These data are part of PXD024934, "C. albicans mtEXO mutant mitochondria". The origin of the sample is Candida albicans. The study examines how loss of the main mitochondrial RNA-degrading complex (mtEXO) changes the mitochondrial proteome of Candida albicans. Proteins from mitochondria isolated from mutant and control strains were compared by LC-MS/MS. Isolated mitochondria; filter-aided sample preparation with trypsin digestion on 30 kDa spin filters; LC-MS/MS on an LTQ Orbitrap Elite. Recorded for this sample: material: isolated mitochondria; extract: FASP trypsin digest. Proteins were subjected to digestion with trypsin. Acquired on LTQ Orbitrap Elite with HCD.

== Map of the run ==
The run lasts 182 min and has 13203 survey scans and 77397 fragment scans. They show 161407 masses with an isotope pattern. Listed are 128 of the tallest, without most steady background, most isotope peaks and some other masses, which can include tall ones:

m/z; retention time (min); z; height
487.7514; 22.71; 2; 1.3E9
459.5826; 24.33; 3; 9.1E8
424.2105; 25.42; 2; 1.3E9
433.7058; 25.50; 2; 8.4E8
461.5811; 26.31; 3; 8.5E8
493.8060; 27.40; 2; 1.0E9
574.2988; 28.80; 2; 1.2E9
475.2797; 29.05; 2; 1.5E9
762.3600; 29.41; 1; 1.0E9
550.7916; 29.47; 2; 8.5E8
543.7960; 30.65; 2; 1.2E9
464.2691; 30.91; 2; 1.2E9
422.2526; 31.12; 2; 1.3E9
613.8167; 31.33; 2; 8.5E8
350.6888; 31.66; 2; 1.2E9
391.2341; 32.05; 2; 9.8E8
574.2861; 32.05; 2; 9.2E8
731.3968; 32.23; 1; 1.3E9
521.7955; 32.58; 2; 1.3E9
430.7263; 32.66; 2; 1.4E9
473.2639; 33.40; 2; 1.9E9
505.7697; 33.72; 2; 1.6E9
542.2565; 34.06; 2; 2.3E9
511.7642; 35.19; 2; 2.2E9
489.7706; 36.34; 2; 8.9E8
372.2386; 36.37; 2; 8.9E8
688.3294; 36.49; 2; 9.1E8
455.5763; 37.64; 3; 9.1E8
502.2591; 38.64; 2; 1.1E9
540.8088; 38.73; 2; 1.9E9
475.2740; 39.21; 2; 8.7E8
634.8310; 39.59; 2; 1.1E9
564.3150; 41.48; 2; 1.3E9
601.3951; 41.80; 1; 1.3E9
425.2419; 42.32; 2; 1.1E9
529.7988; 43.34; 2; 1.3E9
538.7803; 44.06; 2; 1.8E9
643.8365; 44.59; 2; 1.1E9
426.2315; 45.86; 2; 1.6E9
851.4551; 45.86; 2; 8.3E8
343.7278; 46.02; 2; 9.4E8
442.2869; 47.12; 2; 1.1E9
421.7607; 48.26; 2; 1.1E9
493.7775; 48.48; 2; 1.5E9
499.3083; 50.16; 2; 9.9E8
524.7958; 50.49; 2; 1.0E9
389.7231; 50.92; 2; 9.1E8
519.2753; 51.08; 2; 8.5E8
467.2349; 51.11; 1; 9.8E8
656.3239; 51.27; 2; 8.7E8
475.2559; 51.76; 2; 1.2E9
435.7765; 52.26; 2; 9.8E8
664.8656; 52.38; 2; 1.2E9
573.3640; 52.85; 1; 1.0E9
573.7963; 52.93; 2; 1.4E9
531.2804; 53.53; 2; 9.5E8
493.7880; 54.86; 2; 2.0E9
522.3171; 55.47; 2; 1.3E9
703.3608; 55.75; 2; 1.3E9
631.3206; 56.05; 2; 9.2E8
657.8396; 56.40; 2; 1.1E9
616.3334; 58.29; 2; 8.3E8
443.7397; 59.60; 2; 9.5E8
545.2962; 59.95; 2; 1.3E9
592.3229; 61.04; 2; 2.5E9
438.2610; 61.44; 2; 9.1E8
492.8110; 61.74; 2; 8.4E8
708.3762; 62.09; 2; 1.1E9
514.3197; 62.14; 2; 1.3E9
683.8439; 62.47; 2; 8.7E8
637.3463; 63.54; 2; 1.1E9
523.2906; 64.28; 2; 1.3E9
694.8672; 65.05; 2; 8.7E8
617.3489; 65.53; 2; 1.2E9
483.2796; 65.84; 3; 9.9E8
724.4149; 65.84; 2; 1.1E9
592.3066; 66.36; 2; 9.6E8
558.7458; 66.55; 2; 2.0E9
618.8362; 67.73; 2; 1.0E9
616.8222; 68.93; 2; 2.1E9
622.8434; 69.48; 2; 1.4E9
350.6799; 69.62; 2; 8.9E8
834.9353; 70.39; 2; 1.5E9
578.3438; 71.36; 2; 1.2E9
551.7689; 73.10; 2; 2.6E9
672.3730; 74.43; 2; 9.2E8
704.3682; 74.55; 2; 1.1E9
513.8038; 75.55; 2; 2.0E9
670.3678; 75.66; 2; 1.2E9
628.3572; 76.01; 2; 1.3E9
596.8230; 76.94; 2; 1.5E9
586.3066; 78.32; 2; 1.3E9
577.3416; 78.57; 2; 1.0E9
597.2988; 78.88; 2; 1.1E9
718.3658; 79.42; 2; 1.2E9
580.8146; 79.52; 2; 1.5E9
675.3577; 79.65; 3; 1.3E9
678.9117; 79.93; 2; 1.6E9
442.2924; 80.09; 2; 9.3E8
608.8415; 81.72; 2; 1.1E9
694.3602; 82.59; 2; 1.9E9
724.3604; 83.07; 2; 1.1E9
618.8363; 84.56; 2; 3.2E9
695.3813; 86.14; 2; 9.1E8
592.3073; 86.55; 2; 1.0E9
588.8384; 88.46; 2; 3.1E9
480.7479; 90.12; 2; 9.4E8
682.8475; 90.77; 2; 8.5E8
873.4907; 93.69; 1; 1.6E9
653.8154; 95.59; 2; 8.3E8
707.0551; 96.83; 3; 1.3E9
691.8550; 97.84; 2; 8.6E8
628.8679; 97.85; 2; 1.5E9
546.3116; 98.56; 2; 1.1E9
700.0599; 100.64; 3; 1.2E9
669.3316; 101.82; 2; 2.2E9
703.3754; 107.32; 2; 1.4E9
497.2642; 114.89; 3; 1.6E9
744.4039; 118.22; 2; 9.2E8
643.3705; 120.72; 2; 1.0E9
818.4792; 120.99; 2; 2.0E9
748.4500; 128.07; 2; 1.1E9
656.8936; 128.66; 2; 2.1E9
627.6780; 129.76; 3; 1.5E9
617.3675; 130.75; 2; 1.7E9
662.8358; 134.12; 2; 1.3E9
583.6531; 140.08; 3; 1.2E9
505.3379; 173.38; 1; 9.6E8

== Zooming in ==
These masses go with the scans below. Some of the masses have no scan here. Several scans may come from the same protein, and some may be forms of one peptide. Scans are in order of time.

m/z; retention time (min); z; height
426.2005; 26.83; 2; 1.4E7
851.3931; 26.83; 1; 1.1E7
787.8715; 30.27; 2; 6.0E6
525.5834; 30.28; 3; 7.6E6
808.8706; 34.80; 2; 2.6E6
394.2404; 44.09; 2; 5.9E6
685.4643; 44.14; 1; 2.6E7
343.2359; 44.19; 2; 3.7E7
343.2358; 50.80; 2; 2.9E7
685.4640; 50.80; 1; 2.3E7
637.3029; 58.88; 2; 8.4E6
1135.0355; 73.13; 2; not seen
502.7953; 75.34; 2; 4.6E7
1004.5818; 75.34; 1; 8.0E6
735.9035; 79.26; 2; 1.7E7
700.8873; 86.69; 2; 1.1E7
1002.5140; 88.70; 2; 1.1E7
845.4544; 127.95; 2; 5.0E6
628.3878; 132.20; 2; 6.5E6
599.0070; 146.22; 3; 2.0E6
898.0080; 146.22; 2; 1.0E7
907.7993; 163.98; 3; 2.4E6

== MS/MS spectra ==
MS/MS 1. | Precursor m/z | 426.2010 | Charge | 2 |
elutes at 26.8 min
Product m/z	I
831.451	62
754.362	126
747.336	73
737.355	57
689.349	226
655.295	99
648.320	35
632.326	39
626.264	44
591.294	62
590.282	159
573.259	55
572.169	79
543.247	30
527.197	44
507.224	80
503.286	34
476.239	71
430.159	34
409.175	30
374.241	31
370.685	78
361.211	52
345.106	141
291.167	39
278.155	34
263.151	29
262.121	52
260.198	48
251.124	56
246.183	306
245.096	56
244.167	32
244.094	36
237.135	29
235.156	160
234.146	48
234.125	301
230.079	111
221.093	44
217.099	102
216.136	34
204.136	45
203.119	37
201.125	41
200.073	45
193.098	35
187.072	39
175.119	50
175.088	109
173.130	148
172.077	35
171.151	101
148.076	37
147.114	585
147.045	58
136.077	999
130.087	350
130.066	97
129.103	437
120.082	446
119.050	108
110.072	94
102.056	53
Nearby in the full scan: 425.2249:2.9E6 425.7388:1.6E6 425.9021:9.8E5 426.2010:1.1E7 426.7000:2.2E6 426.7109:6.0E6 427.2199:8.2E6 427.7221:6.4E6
First choice: NFNDDVK
Match probability: 0.99
Could also be: nothing close
Source protein: Methylenetetrahydrofolate dehydrogenase [NAD(+)] (CAALFM_C404720WA, A0A1D8PM44)
Assignments: 120.082 imm F | 129.103 y1-H2O+ | 130.087 y1-NH3+ | 147.114 y1+ | 234.125 a2+ | 245.096 b2-NH3+ | 246.183 y2+ | 262.121 b2+ | 345.106 NDD internal | 361.211 y3+ | 476.239 y4+ | 573.259 y5-NH3+ | 590.282 y5+ | 737.355 y6+

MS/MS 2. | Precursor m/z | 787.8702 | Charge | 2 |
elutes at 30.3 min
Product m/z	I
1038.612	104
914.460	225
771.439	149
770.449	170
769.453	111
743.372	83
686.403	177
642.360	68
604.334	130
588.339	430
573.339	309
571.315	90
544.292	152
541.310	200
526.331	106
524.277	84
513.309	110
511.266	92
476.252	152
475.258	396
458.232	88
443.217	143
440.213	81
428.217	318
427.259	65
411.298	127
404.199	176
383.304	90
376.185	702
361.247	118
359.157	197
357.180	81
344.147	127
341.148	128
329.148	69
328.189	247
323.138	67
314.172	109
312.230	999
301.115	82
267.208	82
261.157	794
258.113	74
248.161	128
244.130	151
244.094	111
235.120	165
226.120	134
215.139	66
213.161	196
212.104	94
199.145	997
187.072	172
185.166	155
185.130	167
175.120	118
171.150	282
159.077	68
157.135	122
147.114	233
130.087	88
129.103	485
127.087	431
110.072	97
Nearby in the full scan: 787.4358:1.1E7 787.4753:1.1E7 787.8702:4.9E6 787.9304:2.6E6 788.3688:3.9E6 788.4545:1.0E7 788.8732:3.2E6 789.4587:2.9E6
First choice: GEATSSQPLYHPC[Carbamidomethyl]K
Match probability: 0.90
Could also be: nothing close
Source protein: RING-type E3 ubiquitin transferase (DOA10, A0A1D8PR66)
Assignments: 110.072 imm H | 129.103 y1-H2O+ | 130.087 y1-NH3+ | 147.114 y1+ | 159.077 a2+ | 187.072 b2+ | 258.113 b3+ | 341.148 b4-H2O+ | 359.157 b4+ | 404.199 y3+ | 914.460 y7+

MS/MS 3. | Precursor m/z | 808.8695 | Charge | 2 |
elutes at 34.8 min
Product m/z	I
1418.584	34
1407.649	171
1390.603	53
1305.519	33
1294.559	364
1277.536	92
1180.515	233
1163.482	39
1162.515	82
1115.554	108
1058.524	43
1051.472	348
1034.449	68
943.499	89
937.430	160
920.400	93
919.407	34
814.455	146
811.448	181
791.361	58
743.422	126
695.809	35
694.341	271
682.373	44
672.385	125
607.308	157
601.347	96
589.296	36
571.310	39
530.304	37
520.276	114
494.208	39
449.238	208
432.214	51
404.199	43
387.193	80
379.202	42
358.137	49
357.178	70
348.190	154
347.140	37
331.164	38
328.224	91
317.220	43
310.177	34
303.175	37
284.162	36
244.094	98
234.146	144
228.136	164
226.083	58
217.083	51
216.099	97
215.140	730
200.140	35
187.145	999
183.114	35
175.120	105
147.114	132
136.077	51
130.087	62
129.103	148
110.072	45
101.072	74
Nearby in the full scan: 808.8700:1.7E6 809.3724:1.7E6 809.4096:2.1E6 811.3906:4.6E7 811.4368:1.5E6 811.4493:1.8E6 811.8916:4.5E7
First choice: TDGNNGDEAAAANLQR
Match probability: 0.90
Could also be: nothing close
Source protein: RING-type E3 ubiquitin transferase (DOA10, A0A1D8PR66)
Assignments: 101.072 imm Q | 175.120 y1+ | 217.083 b2+ | 303.175 y2+ | 530.304 y4+ | 601.347 y5+ | 672.385 y6+ | 743.422 y7+ | 814.455 y8+ | 943.499 y9+ | 1058.524 y10+ | 1115.554 y11+

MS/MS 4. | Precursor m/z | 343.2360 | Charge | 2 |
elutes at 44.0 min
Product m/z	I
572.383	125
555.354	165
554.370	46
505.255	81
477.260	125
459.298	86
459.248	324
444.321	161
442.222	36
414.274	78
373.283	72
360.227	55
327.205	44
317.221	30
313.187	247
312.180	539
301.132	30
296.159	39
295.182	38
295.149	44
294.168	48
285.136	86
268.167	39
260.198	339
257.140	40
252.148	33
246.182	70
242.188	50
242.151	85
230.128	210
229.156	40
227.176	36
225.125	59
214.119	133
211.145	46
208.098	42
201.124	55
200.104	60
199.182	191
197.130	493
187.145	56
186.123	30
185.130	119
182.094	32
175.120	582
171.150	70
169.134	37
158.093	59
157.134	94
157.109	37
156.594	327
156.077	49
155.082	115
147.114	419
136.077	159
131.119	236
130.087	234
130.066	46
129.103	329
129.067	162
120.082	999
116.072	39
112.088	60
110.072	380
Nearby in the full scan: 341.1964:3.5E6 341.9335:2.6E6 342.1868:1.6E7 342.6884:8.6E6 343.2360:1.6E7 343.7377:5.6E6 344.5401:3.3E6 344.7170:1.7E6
First choice: ALGAIIK
Match probability: 0.85
Could also be: LAGAIIK, probability 0.10; IAAGLIK, probability 0.05
Source protein: DNA-directed RNA polymerase I subunit (CAALFM_C201070WA, Q5AD50)
Assignments for the first candidate: 129.103 y1-H2O+ | 130.087 y1-NH3+ | 147.114 y1+ | 157.134 a2+ | 185.130 b2+ | 242.151 b3+ | 242.188 y2-H2O+ | 260.198 y2+ | 313.187 b4+ | 373.283 y3+ | 444.321 y4+

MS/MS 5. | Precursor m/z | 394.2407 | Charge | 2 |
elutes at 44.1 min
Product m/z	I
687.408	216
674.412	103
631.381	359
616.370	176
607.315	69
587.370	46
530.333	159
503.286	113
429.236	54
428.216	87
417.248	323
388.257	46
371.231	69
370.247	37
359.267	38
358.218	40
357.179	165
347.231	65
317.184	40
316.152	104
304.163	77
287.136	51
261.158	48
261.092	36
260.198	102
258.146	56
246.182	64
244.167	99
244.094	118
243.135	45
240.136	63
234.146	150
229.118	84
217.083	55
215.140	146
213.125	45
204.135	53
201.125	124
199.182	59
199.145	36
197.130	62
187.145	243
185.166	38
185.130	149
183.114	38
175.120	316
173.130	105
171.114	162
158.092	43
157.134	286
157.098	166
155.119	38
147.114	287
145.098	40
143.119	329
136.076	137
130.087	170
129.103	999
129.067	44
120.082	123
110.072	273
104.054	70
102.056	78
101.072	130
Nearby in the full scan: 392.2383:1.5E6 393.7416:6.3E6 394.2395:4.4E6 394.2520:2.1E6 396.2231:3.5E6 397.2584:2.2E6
First choice: GVTLIER
Match probability: 0.98
Could also be: nothing close
Source protein: RING-type E3 ubiquitin transferase (DOA10, A0A1D8PR66)
Assignments: 102.056 imm E | 129.103 a2+ | 157.098 b2+ | 158.092 y1-NH3+ | 175.120 y1+ | 240.136 b3-H2O+ | 258.146 b3+ | 287.136 y2-NH3+ | 304.163 y2+ | 371.231 b4+ | 417.248 y3+ | 530.333 y4+ | 631.381 y5+

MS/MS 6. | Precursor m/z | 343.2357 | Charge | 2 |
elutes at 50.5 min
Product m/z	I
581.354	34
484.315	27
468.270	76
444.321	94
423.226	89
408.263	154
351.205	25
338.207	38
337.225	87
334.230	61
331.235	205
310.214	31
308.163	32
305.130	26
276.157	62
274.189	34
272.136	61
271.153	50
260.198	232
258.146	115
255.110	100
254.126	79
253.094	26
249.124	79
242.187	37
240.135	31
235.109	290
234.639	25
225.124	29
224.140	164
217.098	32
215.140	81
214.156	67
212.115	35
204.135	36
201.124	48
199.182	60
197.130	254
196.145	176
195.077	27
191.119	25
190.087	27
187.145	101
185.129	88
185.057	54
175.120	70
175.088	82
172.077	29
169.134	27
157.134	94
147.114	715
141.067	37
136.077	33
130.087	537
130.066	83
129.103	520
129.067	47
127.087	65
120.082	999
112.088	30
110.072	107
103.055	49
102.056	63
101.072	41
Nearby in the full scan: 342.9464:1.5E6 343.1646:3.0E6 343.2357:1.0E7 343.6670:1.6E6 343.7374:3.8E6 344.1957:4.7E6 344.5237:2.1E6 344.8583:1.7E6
Same precursor as scan 4, but 7 min later. The peaks in common include that scan's b2+, y1+, y2+ and y4+.
First choice: ALGAIIK
Match probability: 0.85
Could also be: something unlisted, probability 0.15
Source protein: DNA-directed RNA polymerase I subunit (CAALFM_C201070WA, Q5AD50)
Assignments: 129.103 y1-H2O+ | 130.087 y1-NH3+ | 147.114 y1+ | 157.134 a2+ | 185.129 b2+ | 214.156 a3+ | 224.140 b3-H2O+ | 242.187 y2-H2O+ | 260.198 y2+ | 334.230 precursor-H2O++ | 408.263 b5-H2O+ | 444.321 y4+ | 484.315 y5-NH3+

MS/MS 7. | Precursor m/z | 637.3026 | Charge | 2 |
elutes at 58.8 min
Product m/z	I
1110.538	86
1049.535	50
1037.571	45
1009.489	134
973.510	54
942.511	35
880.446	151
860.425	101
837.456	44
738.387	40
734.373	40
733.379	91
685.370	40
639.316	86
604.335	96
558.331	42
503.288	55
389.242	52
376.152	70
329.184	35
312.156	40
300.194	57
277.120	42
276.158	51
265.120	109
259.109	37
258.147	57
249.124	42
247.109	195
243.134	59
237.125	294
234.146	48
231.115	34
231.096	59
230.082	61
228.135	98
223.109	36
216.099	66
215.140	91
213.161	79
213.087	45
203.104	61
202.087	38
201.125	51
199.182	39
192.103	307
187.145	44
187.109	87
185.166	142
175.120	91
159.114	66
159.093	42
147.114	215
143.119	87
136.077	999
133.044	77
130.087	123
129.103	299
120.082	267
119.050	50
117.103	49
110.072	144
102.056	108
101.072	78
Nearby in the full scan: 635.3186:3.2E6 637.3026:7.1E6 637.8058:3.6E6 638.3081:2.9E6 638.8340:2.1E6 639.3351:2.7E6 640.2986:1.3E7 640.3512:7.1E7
First choice: YTEFETNLEK
Match probability: 0.99
Could also be: nothing close
Source protein: SnoRNA-binding rRNA-processing protein (CAALFM_C110880WA, A0A1D8PF14)
Assignments: 102.056 imm E | 120.082 imm F | 129.103 y1-H2O+ | 130.087 y1-NH3+ | 136.077 imm Y | 147.114 y1+ | 215.140 LE-CO internal | 216.099 TN internal | 228.135 NL internal | 237.125 a2+ | 243.134 LE internal | 247.109 b2-H2O+ | 249.124 EF-CO internal | 258.147 y2-H2O+ | 259.109 EF-H2O internal | 265.120 b2+ | 276.158 y2+ | 277.120 EF internal | 329.184 TNL internal | 376.152 b3-H2O+ | 389.242 y3+ | 503.288 y4+ | 604.335 y5+ | 733.379 y6+ | 880.446 y7+ | 1009.489 y8+ | 1110.538 y9+

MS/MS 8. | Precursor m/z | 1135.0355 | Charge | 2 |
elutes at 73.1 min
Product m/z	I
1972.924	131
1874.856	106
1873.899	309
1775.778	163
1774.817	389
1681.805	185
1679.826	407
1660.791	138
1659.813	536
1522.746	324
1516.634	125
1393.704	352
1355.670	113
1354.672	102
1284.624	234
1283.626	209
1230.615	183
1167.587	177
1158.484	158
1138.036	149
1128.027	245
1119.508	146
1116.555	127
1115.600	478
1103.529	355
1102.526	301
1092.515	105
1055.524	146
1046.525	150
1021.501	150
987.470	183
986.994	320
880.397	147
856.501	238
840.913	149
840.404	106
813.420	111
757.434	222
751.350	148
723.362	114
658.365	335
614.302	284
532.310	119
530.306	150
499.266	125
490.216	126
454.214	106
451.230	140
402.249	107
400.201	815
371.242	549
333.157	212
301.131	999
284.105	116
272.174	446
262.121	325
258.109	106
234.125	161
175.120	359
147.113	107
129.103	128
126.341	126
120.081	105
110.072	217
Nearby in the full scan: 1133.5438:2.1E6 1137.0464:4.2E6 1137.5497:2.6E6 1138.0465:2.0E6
First choice: NFAADAPNNAGGNEIQQADPVR
Match probability: 0.90
Could also be: nothing close
Source protein: RING-type E3 ubiquitin transferase (DOA10, A0A1D8PR66)
Assignments: 120.081 imm F | 175.120 y1+ | 234.125 a2+ | 262.121 b2+ | 333.157 b3+ | 371.242 y3+ | 813.420 y7+ | 840.404 y16++ | 840.913 y16++ isotope | 1283.626 y12+ | 1284.624 y12+ isotope | 1354.672 y13+ | 1355.670 y13+ isotope | 1679.826 y16+

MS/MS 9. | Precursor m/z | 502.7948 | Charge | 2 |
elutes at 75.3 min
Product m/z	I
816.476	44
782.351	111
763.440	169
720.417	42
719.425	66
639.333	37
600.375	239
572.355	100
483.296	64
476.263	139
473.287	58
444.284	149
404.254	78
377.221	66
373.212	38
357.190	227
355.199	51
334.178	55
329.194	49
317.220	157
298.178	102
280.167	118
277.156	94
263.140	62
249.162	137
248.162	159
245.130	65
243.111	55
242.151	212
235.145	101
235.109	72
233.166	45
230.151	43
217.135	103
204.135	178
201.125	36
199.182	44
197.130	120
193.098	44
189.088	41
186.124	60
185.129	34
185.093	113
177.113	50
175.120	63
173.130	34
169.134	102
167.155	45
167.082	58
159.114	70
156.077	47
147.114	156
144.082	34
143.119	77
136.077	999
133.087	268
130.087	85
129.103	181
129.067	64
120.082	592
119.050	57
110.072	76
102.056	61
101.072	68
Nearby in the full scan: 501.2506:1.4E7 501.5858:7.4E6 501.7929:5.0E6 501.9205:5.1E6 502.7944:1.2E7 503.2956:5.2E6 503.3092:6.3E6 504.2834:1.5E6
First choice: AGLYVPSIGK
Match probability: 0.99
Could also be: nothing close
Source protein: Methylenetetrahydrofolate dehydrogenase [NAD(+)] (CAALFM_C404720WA, A0A1D8PM44)
Assignments: 101.072 a2+ | 129.067 b2+ | 129.103 y1-H2O+ | 130.087 y1-NH3+ | 136.077 imm Y | 147.114 y1+ | 186.124 y2-H2O+ | 204.135 y2+ | 242.151 b3+ | 280.167 PSI-H2O internal | 298.178 PSI internal | 317.220 y3+ | 334.178 GLY internal | 355.199 PSIG internal | 404.254 y4+ | 483.296 y5-H2O+ | 600.375 y6+ | 763.440 y7+

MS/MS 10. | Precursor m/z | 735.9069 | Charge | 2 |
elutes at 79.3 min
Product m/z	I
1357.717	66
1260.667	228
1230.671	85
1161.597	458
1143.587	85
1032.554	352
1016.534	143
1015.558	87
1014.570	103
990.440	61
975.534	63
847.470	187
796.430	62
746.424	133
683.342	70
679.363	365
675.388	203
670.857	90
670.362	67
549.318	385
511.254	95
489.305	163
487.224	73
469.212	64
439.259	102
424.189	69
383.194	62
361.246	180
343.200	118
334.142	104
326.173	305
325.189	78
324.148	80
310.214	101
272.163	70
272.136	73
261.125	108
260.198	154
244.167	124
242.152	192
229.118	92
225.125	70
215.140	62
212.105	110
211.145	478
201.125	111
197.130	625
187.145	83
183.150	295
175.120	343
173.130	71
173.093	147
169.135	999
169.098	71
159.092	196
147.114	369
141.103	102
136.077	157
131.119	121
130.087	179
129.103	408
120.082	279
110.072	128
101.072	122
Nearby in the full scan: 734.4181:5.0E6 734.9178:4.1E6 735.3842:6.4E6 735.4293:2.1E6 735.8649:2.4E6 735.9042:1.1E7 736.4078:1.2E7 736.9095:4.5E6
First choice: IPVEGQTAWQTLK
Match probability: 0.99
Could also be: nothing close
Source protein: RING-type E3 ubiquitin transferase (DOA10, A0A1D8PR66)
Assignments: 101.072 imm Q | 129.103 y1-H2O+ | 130.087 y1-NH3+ | 147.114 y1+ | 159.092 imm W | 169.135 PV-CO internal | 173.093 TA internal | 183.150 a2+ | 187.145 TL-CO internal | 197.130 PV internal | 201.125 VE-CO internal | 211.145 b2+ | 215.140 TL internal | 229.118 VE internal | 260.198 y2+ | 310.214 b3+ | 325.189 QTL-H2O internal | 326.173 PVE internal | 343.200 QTL internal | 361.246 y3+ | 383.194 PVEG internal | 439.259 b4+ | 489.305 y4+ | 511.254 PVEGQ internal | 670.362 y12-H2O++ | 670.857 y12-H2O++ isotope | 675.388 y5+ | 679.363 y12++ | 746.424 y6+ | 796.430 b8+ | 847.470 y7+ | 975.534 y8+ | 1032.554 y9+ | 1143.587 y10-H2O+ | 1161.597 y10+ | 1260.667 y11+ | 1357.717 y12+

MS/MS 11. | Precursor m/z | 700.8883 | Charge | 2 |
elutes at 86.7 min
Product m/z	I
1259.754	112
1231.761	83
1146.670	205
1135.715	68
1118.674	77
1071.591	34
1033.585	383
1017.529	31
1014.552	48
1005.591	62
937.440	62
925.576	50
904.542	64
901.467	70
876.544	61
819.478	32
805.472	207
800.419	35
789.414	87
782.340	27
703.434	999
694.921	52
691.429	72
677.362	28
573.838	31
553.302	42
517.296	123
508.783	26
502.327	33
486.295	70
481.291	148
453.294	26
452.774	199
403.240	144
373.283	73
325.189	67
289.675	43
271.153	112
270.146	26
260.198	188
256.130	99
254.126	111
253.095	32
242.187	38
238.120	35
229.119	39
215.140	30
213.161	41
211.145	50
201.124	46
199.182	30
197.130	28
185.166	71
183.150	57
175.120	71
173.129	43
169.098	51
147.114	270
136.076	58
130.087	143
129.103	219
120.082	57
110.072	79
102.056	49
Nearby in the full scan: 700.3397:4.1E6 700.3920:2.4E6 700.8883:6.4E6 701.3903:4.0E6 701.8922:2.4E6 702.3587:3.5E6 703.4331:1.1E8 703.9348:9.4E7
First choice: VSSILTAENPLEK
Match probability: 0.85
Could also be: something unlisted, probability 0.15
Source protein: DNA-directed RNA polymerase I subunit (CAALFM_C201070WA, Q5AD50)
Assignments: 102.056 imm E | 129.103 y1-H2O+ | 130.087 y1-NH3+ | 147.114 y1+ | 169.098 b2-H2O+ | 256.130 b3-H2O+ | 486.295 y4+ | 800.419 y7+ | 901.467 y8+ | 1014.552 y9+

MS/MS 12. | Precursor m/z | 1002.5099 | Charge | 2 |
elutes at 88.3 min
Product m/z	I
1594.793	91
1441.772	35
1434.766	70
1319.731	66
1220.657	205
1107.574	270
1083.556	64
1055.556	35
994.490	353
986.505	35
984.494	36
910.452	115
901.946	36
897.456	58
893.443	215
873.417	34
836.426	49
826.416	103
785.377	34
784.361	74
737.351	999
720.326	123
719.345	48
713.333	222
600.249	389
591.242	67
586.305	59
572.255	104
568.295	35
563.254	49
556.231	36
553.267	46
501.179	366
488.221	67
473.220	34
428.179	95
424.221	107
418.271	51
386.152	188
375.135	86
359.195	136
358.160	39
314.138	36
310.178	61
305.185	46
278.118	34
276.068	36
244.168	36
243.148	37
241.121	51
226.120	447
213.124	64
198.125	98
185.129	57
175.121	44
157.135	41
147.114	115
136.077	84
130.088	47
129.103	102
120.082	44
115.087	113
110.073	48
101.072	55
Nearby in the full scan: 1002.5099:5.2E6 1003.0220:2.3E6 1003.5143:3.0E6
First choice: LAPQC[Carbamidomethyl]DVIITGVPSENYK
Match probability: 0.99
Could also be: nothing close
Source protein: Methylenetetrahydrofolate dehydrogenase [NAD(+)] (CAALFM_C404720WA, A0A1D8PM44)
Assignments: 101.072 imm Q | 129.103 y1-H2O+ | 130.088 y1-NH3+ | 136.077 imm Y | 147.114 y1+ | 157.135 a2+ | 185.129 b2+ | 198.125 PQ-CO internal | 226.120 PQ internal | 276.068 C[Carbamidomethyl]D internal | 278.118 NY internal | 310.178 y2+ | 314.138 PSE internal | 375.135 C[Carbamidomethyl]DV internal | 386.152 PQC[Carbamidomethyl] internal | 424.221 y3+ | 428.179 PSEN internal | 488.221 C[Carbamidomethyl]DVI internal | 501.179 PQC[Carbamidomethyl]D internal | 553.267 y4+ | 591.242 PSENY internal | 600.249 PQC[Carbamidomethyl]DV internal | 713.333 PQC[Carbamidomethyl]DVI internal | 719.345 y6-H2O+ | 720.326 y6-NH3+ | 737.351 y6+ | 836.426 y7+ | 893.443 y8+ | 897.456 b8+ | 901.946 y16-NH3++ | 910.452 y16++ | 994.490 y9+ | 1107.574 y10+ | 1220.657 y11+ | 1319.731 y12+ | 1434.766 y13+ | 1594.793 y14+

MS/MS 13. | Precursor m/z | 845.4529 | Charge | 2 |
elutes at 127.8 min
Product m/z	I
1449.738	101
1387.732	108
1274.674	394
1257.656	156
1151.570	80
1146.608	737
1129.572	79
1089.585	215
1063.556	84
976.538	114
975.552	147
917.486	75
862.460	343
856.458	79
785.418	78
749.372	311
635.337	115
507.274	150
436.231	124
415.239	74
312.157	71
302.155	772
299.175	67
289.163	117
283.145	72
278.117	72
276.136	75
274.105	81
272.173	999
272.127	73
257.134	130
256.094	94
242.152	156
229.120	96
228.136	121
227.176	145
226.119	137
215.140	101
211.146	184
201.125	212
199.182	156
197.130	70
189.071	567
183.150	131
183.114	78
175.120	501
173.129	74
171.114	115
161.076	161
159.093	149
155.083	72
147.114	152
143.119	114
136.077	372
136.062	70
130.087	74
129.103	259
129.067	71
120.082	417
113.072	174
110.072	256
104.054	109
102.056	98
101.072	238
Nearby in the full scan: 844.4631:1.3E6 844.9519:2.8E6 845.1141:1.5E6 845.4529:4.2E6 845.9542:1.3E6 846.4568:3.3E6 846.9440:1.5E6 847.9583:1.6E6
First choice: GMLLQGNLLNQAFNR selected as M+1
Match probability: 0.99
Could also be: nothing close
Source protein: RING-type E3 ubiquitin transferase (DOA10, A0A1D8PR66)
Assignments: 101.072 imm Q | 104.054 imm M | 120.082 imm F | 161.076 a2+ | 175.120 y1+ | 189.071 b2+ | 199.182 LL-CO internal | 227.176 LL internal | 228.136 NL internal | 242.152 LQ internal | 289.163 y2+ | 299.175 LQG internal | 302.155 b3+ | 415.239 b4+ | 436.231 y3+ | 507.274 y4+ | 635.337 y5+ | 749.372 y6+ | 862.460 y7+ | 975.552 y8+ | 1089.585 y9+ | 1129.572 y10-NH3+ | 1146.608 y10+ | 1257.656 y11-NH3+ | 1274.674 y11+

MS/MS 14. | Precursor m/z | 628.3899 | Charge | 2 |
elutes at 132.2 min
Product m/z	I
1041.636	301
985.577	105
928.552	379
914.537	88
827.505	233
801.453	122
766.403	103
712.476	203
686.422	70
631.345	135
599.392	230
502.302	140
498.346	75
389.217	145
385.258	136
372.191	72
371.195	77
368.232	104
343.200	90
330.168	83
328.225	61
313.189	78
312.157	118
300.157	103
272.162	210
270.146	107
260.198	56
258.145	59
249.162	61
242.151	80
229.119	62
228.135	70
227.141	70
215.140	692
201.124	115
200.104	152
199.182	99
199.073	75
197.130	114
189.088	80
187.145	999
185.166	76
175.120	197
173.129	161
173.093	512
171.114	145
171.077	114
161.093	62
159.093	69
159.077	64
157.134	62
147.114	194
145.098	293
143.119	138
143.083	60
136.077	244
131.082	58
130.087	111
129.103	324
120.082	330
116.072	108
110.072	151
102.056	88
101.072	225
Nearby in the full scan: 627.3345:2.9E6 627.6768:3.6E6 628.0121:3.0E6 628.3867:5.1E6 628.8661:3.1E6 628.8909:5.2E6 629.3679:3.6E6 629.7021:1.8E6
First choice: TLLTDITLPIR
Match probability: 0.99
Could also be: nothing close
Source protein: SnoRNA-binding rRNA-processing protein (CAALFM_C110880WA, A0A1D8PF14)
Assignments: 175.120 y1+ | 187.145 a2+ | 197.130 b2-H2O+ | 215.140 b2+ | 312.157 LTD-H2O internal | 328.225 b3+ | 330.168 LTD internal | 368.232 y3-NH3+ | 385.258 y3+ | 498.346 y4+ | 599.392 y5+ | 712.476 y6+ | 827.505 y7+ | 928.552 y8+ | 1041.636 y9+
Likely also present: TAVALDAILNQK, charge 2, m/z 628.87; its peaks: 147.114 y1+ | 173.093 b2+ | 272.162 b3+ | 343.200 b4+ | 389.217 y3+ | 502.302 y4+ | 686.422 y6+ | 801.453 y7+ | 914.537 y8+ | 985.577 y9+

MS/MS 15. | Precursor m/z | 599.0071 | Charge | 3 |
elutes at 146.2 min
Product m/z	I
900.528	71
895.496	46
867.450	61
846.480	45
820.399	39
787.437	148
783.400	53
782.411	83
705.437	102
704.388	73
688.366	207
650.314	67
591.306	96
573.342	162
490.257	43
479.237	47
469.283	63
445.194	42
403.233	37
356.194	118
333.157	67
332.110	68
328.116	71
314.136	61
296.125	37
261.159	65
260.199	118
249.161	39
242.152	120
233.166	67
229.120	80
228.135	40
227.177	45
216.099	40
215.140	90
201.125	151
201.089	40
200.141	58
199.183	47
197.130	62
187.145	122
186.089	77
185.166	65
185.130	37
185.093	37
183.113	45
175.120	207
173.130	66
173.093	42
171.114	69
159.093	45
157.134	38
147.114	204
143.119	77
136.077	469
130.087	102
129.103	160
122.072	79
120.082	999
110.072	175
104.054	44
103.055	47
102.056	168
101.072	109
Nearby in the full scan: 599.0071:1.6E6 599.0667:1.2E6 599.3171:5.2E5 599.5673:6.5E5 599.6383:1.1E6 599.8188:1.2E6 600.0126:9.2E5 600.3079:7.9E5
First choice: LQNIPSEILVDGILDR
Match probability: 0.99
Could also be: nothing close
Source protein: DNA-directed RNA polymerase I subunit (CAALFM_C201070WA, Q5AD50)
Assignments: 101.072 imm Q | 102.056 imm E | 175.120 y1+ | 242.152 b2+ | 356.194 b3+ | 403.233 y3+ | 469.283 b4+ | 573.342 y5+ | 688.366 y6+ | 782.411 b7+ | 787.437 y7+ | 895.496 b8+ | 900.528 y8+

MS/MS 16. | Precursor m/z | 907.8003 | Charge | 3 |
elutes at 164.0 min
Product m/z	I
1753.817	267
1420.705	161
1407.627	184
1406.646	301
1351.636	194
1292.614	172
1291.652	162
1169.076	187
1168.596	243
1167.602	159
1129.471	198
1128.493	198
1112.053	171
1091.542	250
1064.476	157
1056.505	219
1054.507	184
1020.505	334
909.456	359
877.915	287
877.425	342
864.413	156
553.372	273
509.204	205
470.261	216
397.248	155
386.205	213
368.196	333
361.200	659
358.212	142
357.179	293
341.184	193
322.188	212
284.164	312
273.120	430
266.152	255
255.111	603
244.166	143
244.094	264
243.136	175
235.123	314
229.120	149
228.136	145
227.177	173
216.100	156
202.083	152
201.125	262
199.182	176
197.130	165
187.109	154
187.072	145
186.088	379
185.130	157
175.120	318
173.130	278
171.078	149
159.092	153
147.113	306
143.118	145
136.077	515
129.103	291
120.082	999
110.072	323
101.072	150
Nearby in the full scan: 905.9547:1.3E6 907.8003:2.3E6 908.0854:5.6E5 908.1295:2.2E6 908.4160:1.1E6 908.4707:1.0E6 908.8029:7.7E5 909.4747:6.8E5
First choice: ANSIIIDQLPHINIDELTNMDWR
Match probability: 0.90
Could also be: nothing close
Source protein: RING-type E3 ubiquitin transferase (DOA10, A0A1D8PR66)
Assignments: 101.072 imm Q | 110.072 imm H | 159.092 imm W | 175.120 y1+ | 186.088 b2+ | 255.111 b3-H2O+ | 273.120 b3+ | 357.179 IDQ internal | 358.212 a4+ | 361.200 y2+ | 368.196 b4-H2O+ | 386.205 b4+ | 470.261 IIDQ internal | 877.425 y14++ | 1112.053 y18++ | 1168.596 y19++ | 1406.646 y11+

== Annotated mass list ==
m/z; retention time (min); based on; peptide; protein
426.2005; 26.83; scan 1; NFNDDVK; Methylenetetrahydrofolate dehydrogenase [NAD(+)] (A0A1D8PM44)
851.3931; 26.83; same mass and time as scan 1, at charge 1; NFNDDVK; Methylenetetrahydrofolate dehydrogenase [NAD(+)] (A0A1D8PM44)
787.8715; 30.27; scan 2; GEATSSQPLYHPC[Carbamidomethyl]K; DOA10
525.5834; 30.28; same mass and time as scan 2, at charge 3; GEATSSQPLYHPC[Carbamidomethyl]K; DOA10
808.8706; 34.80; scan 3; TDGNNGDEAAAANLQR; DOA10
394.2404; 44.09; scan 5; GVTLIER; DOA10
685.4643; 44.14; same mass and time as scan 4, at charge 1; ALGAIIK; DNA-directed RNA polymerase I subunit (Q5AD50)
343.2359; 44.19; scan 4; ALGAIIK; DNA-directed RNA polymerase I subunit (Q5AD50)
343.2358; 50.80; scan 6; ALGAIIK; DNA-directed RNA polymerase I subunit (Q5AD50)
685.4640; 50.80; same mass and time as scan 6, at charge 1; ALGAIIK; DNA-directed RNA polymerase I subunit (Q5AD50)
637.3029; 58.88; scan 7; YTEFETNLEK; SnoRNA-binding rRNA-processing protein (A0A1D8PF14)
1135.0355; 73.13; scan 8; NFAADAPNNAGGNEIQQADPVR; DOA10
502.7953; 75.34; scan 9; AGLYVPSIGK; Methylenetetrahydrofolate dehydrogenase [NAD(+)] (A0A1D8PM44)
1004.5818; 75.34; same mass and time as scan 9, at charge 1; AGLYVPSIGK; Methylenetetrahydrofolate dehydrogenase [NAD(+)] (A0A1D8PM44)
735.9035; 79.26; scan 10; IPVEGQTAWQTLK; DOA10
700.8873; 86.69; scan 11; VSSILTAENPLEK; DNA-directed RNA polymerase I subunit (Q5AD50)
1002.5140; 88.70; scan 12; LAPQC[Carbamidomethyl]DVIITGVPSENYK; Methylenetetrahydrofolate dehydrogenase [NAD(+)] (A0A1D8PM44)
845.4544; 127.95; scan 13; GMLLQGNLLNQAFNR selected as M+1; DOA10
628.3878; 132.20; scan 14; TLLTDITLPIR; SnoRNA-binding rRNA-processing protein (A0A1D8PF14)
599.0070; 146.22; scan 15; LQNIPSEILVDGILDR; DNA-directed RNA polymerase I subunit (Q5AD50)
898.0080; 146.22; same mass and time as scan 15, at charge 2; LQNIPSEILVDGILDR; DNA-directed RNA polymerase I subunit (Q5AD50)
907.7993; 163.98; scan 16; ANSIIIDQLPHINIDELTNMDWR; DOA10

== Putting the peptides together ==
- Scans 1, 9 and 12: 3 peptides of Methylenetetrahydrofolate dehydrogenase [NAD(+)] (CAALFM_C404720WA, A0A1D8PM44). These scans cover residues 237-254, 274-280 and 283-292 of its 323 residues.
- Scans 2, 3, 5, 8, 10, 13 and 16: 7 peptides of RING-type E3 ubiquitin transferase (DOA10, A0A1D8PR66). These scans cover residues 13-26, 231-246, 461-467, 889-911, 935-971 and 1042-1054 of its 1139 residues.
- Scans 4, 6, 11 and 15: 3 peptides of DNA-directed RNA polymerase I subunit (CAALFM_C201070WA, Q5AD50). These scans cover residues 201-213, 266-281 and 346-352 of its 393 residues.
- Scans 7 and 14: 2 peptides of SnoRNA-binding rRNA-processing protein (CAALFM_C110880WA, A0A1D8PF14). These scans cover residues 57-66 and 347-357 of its 431 residues.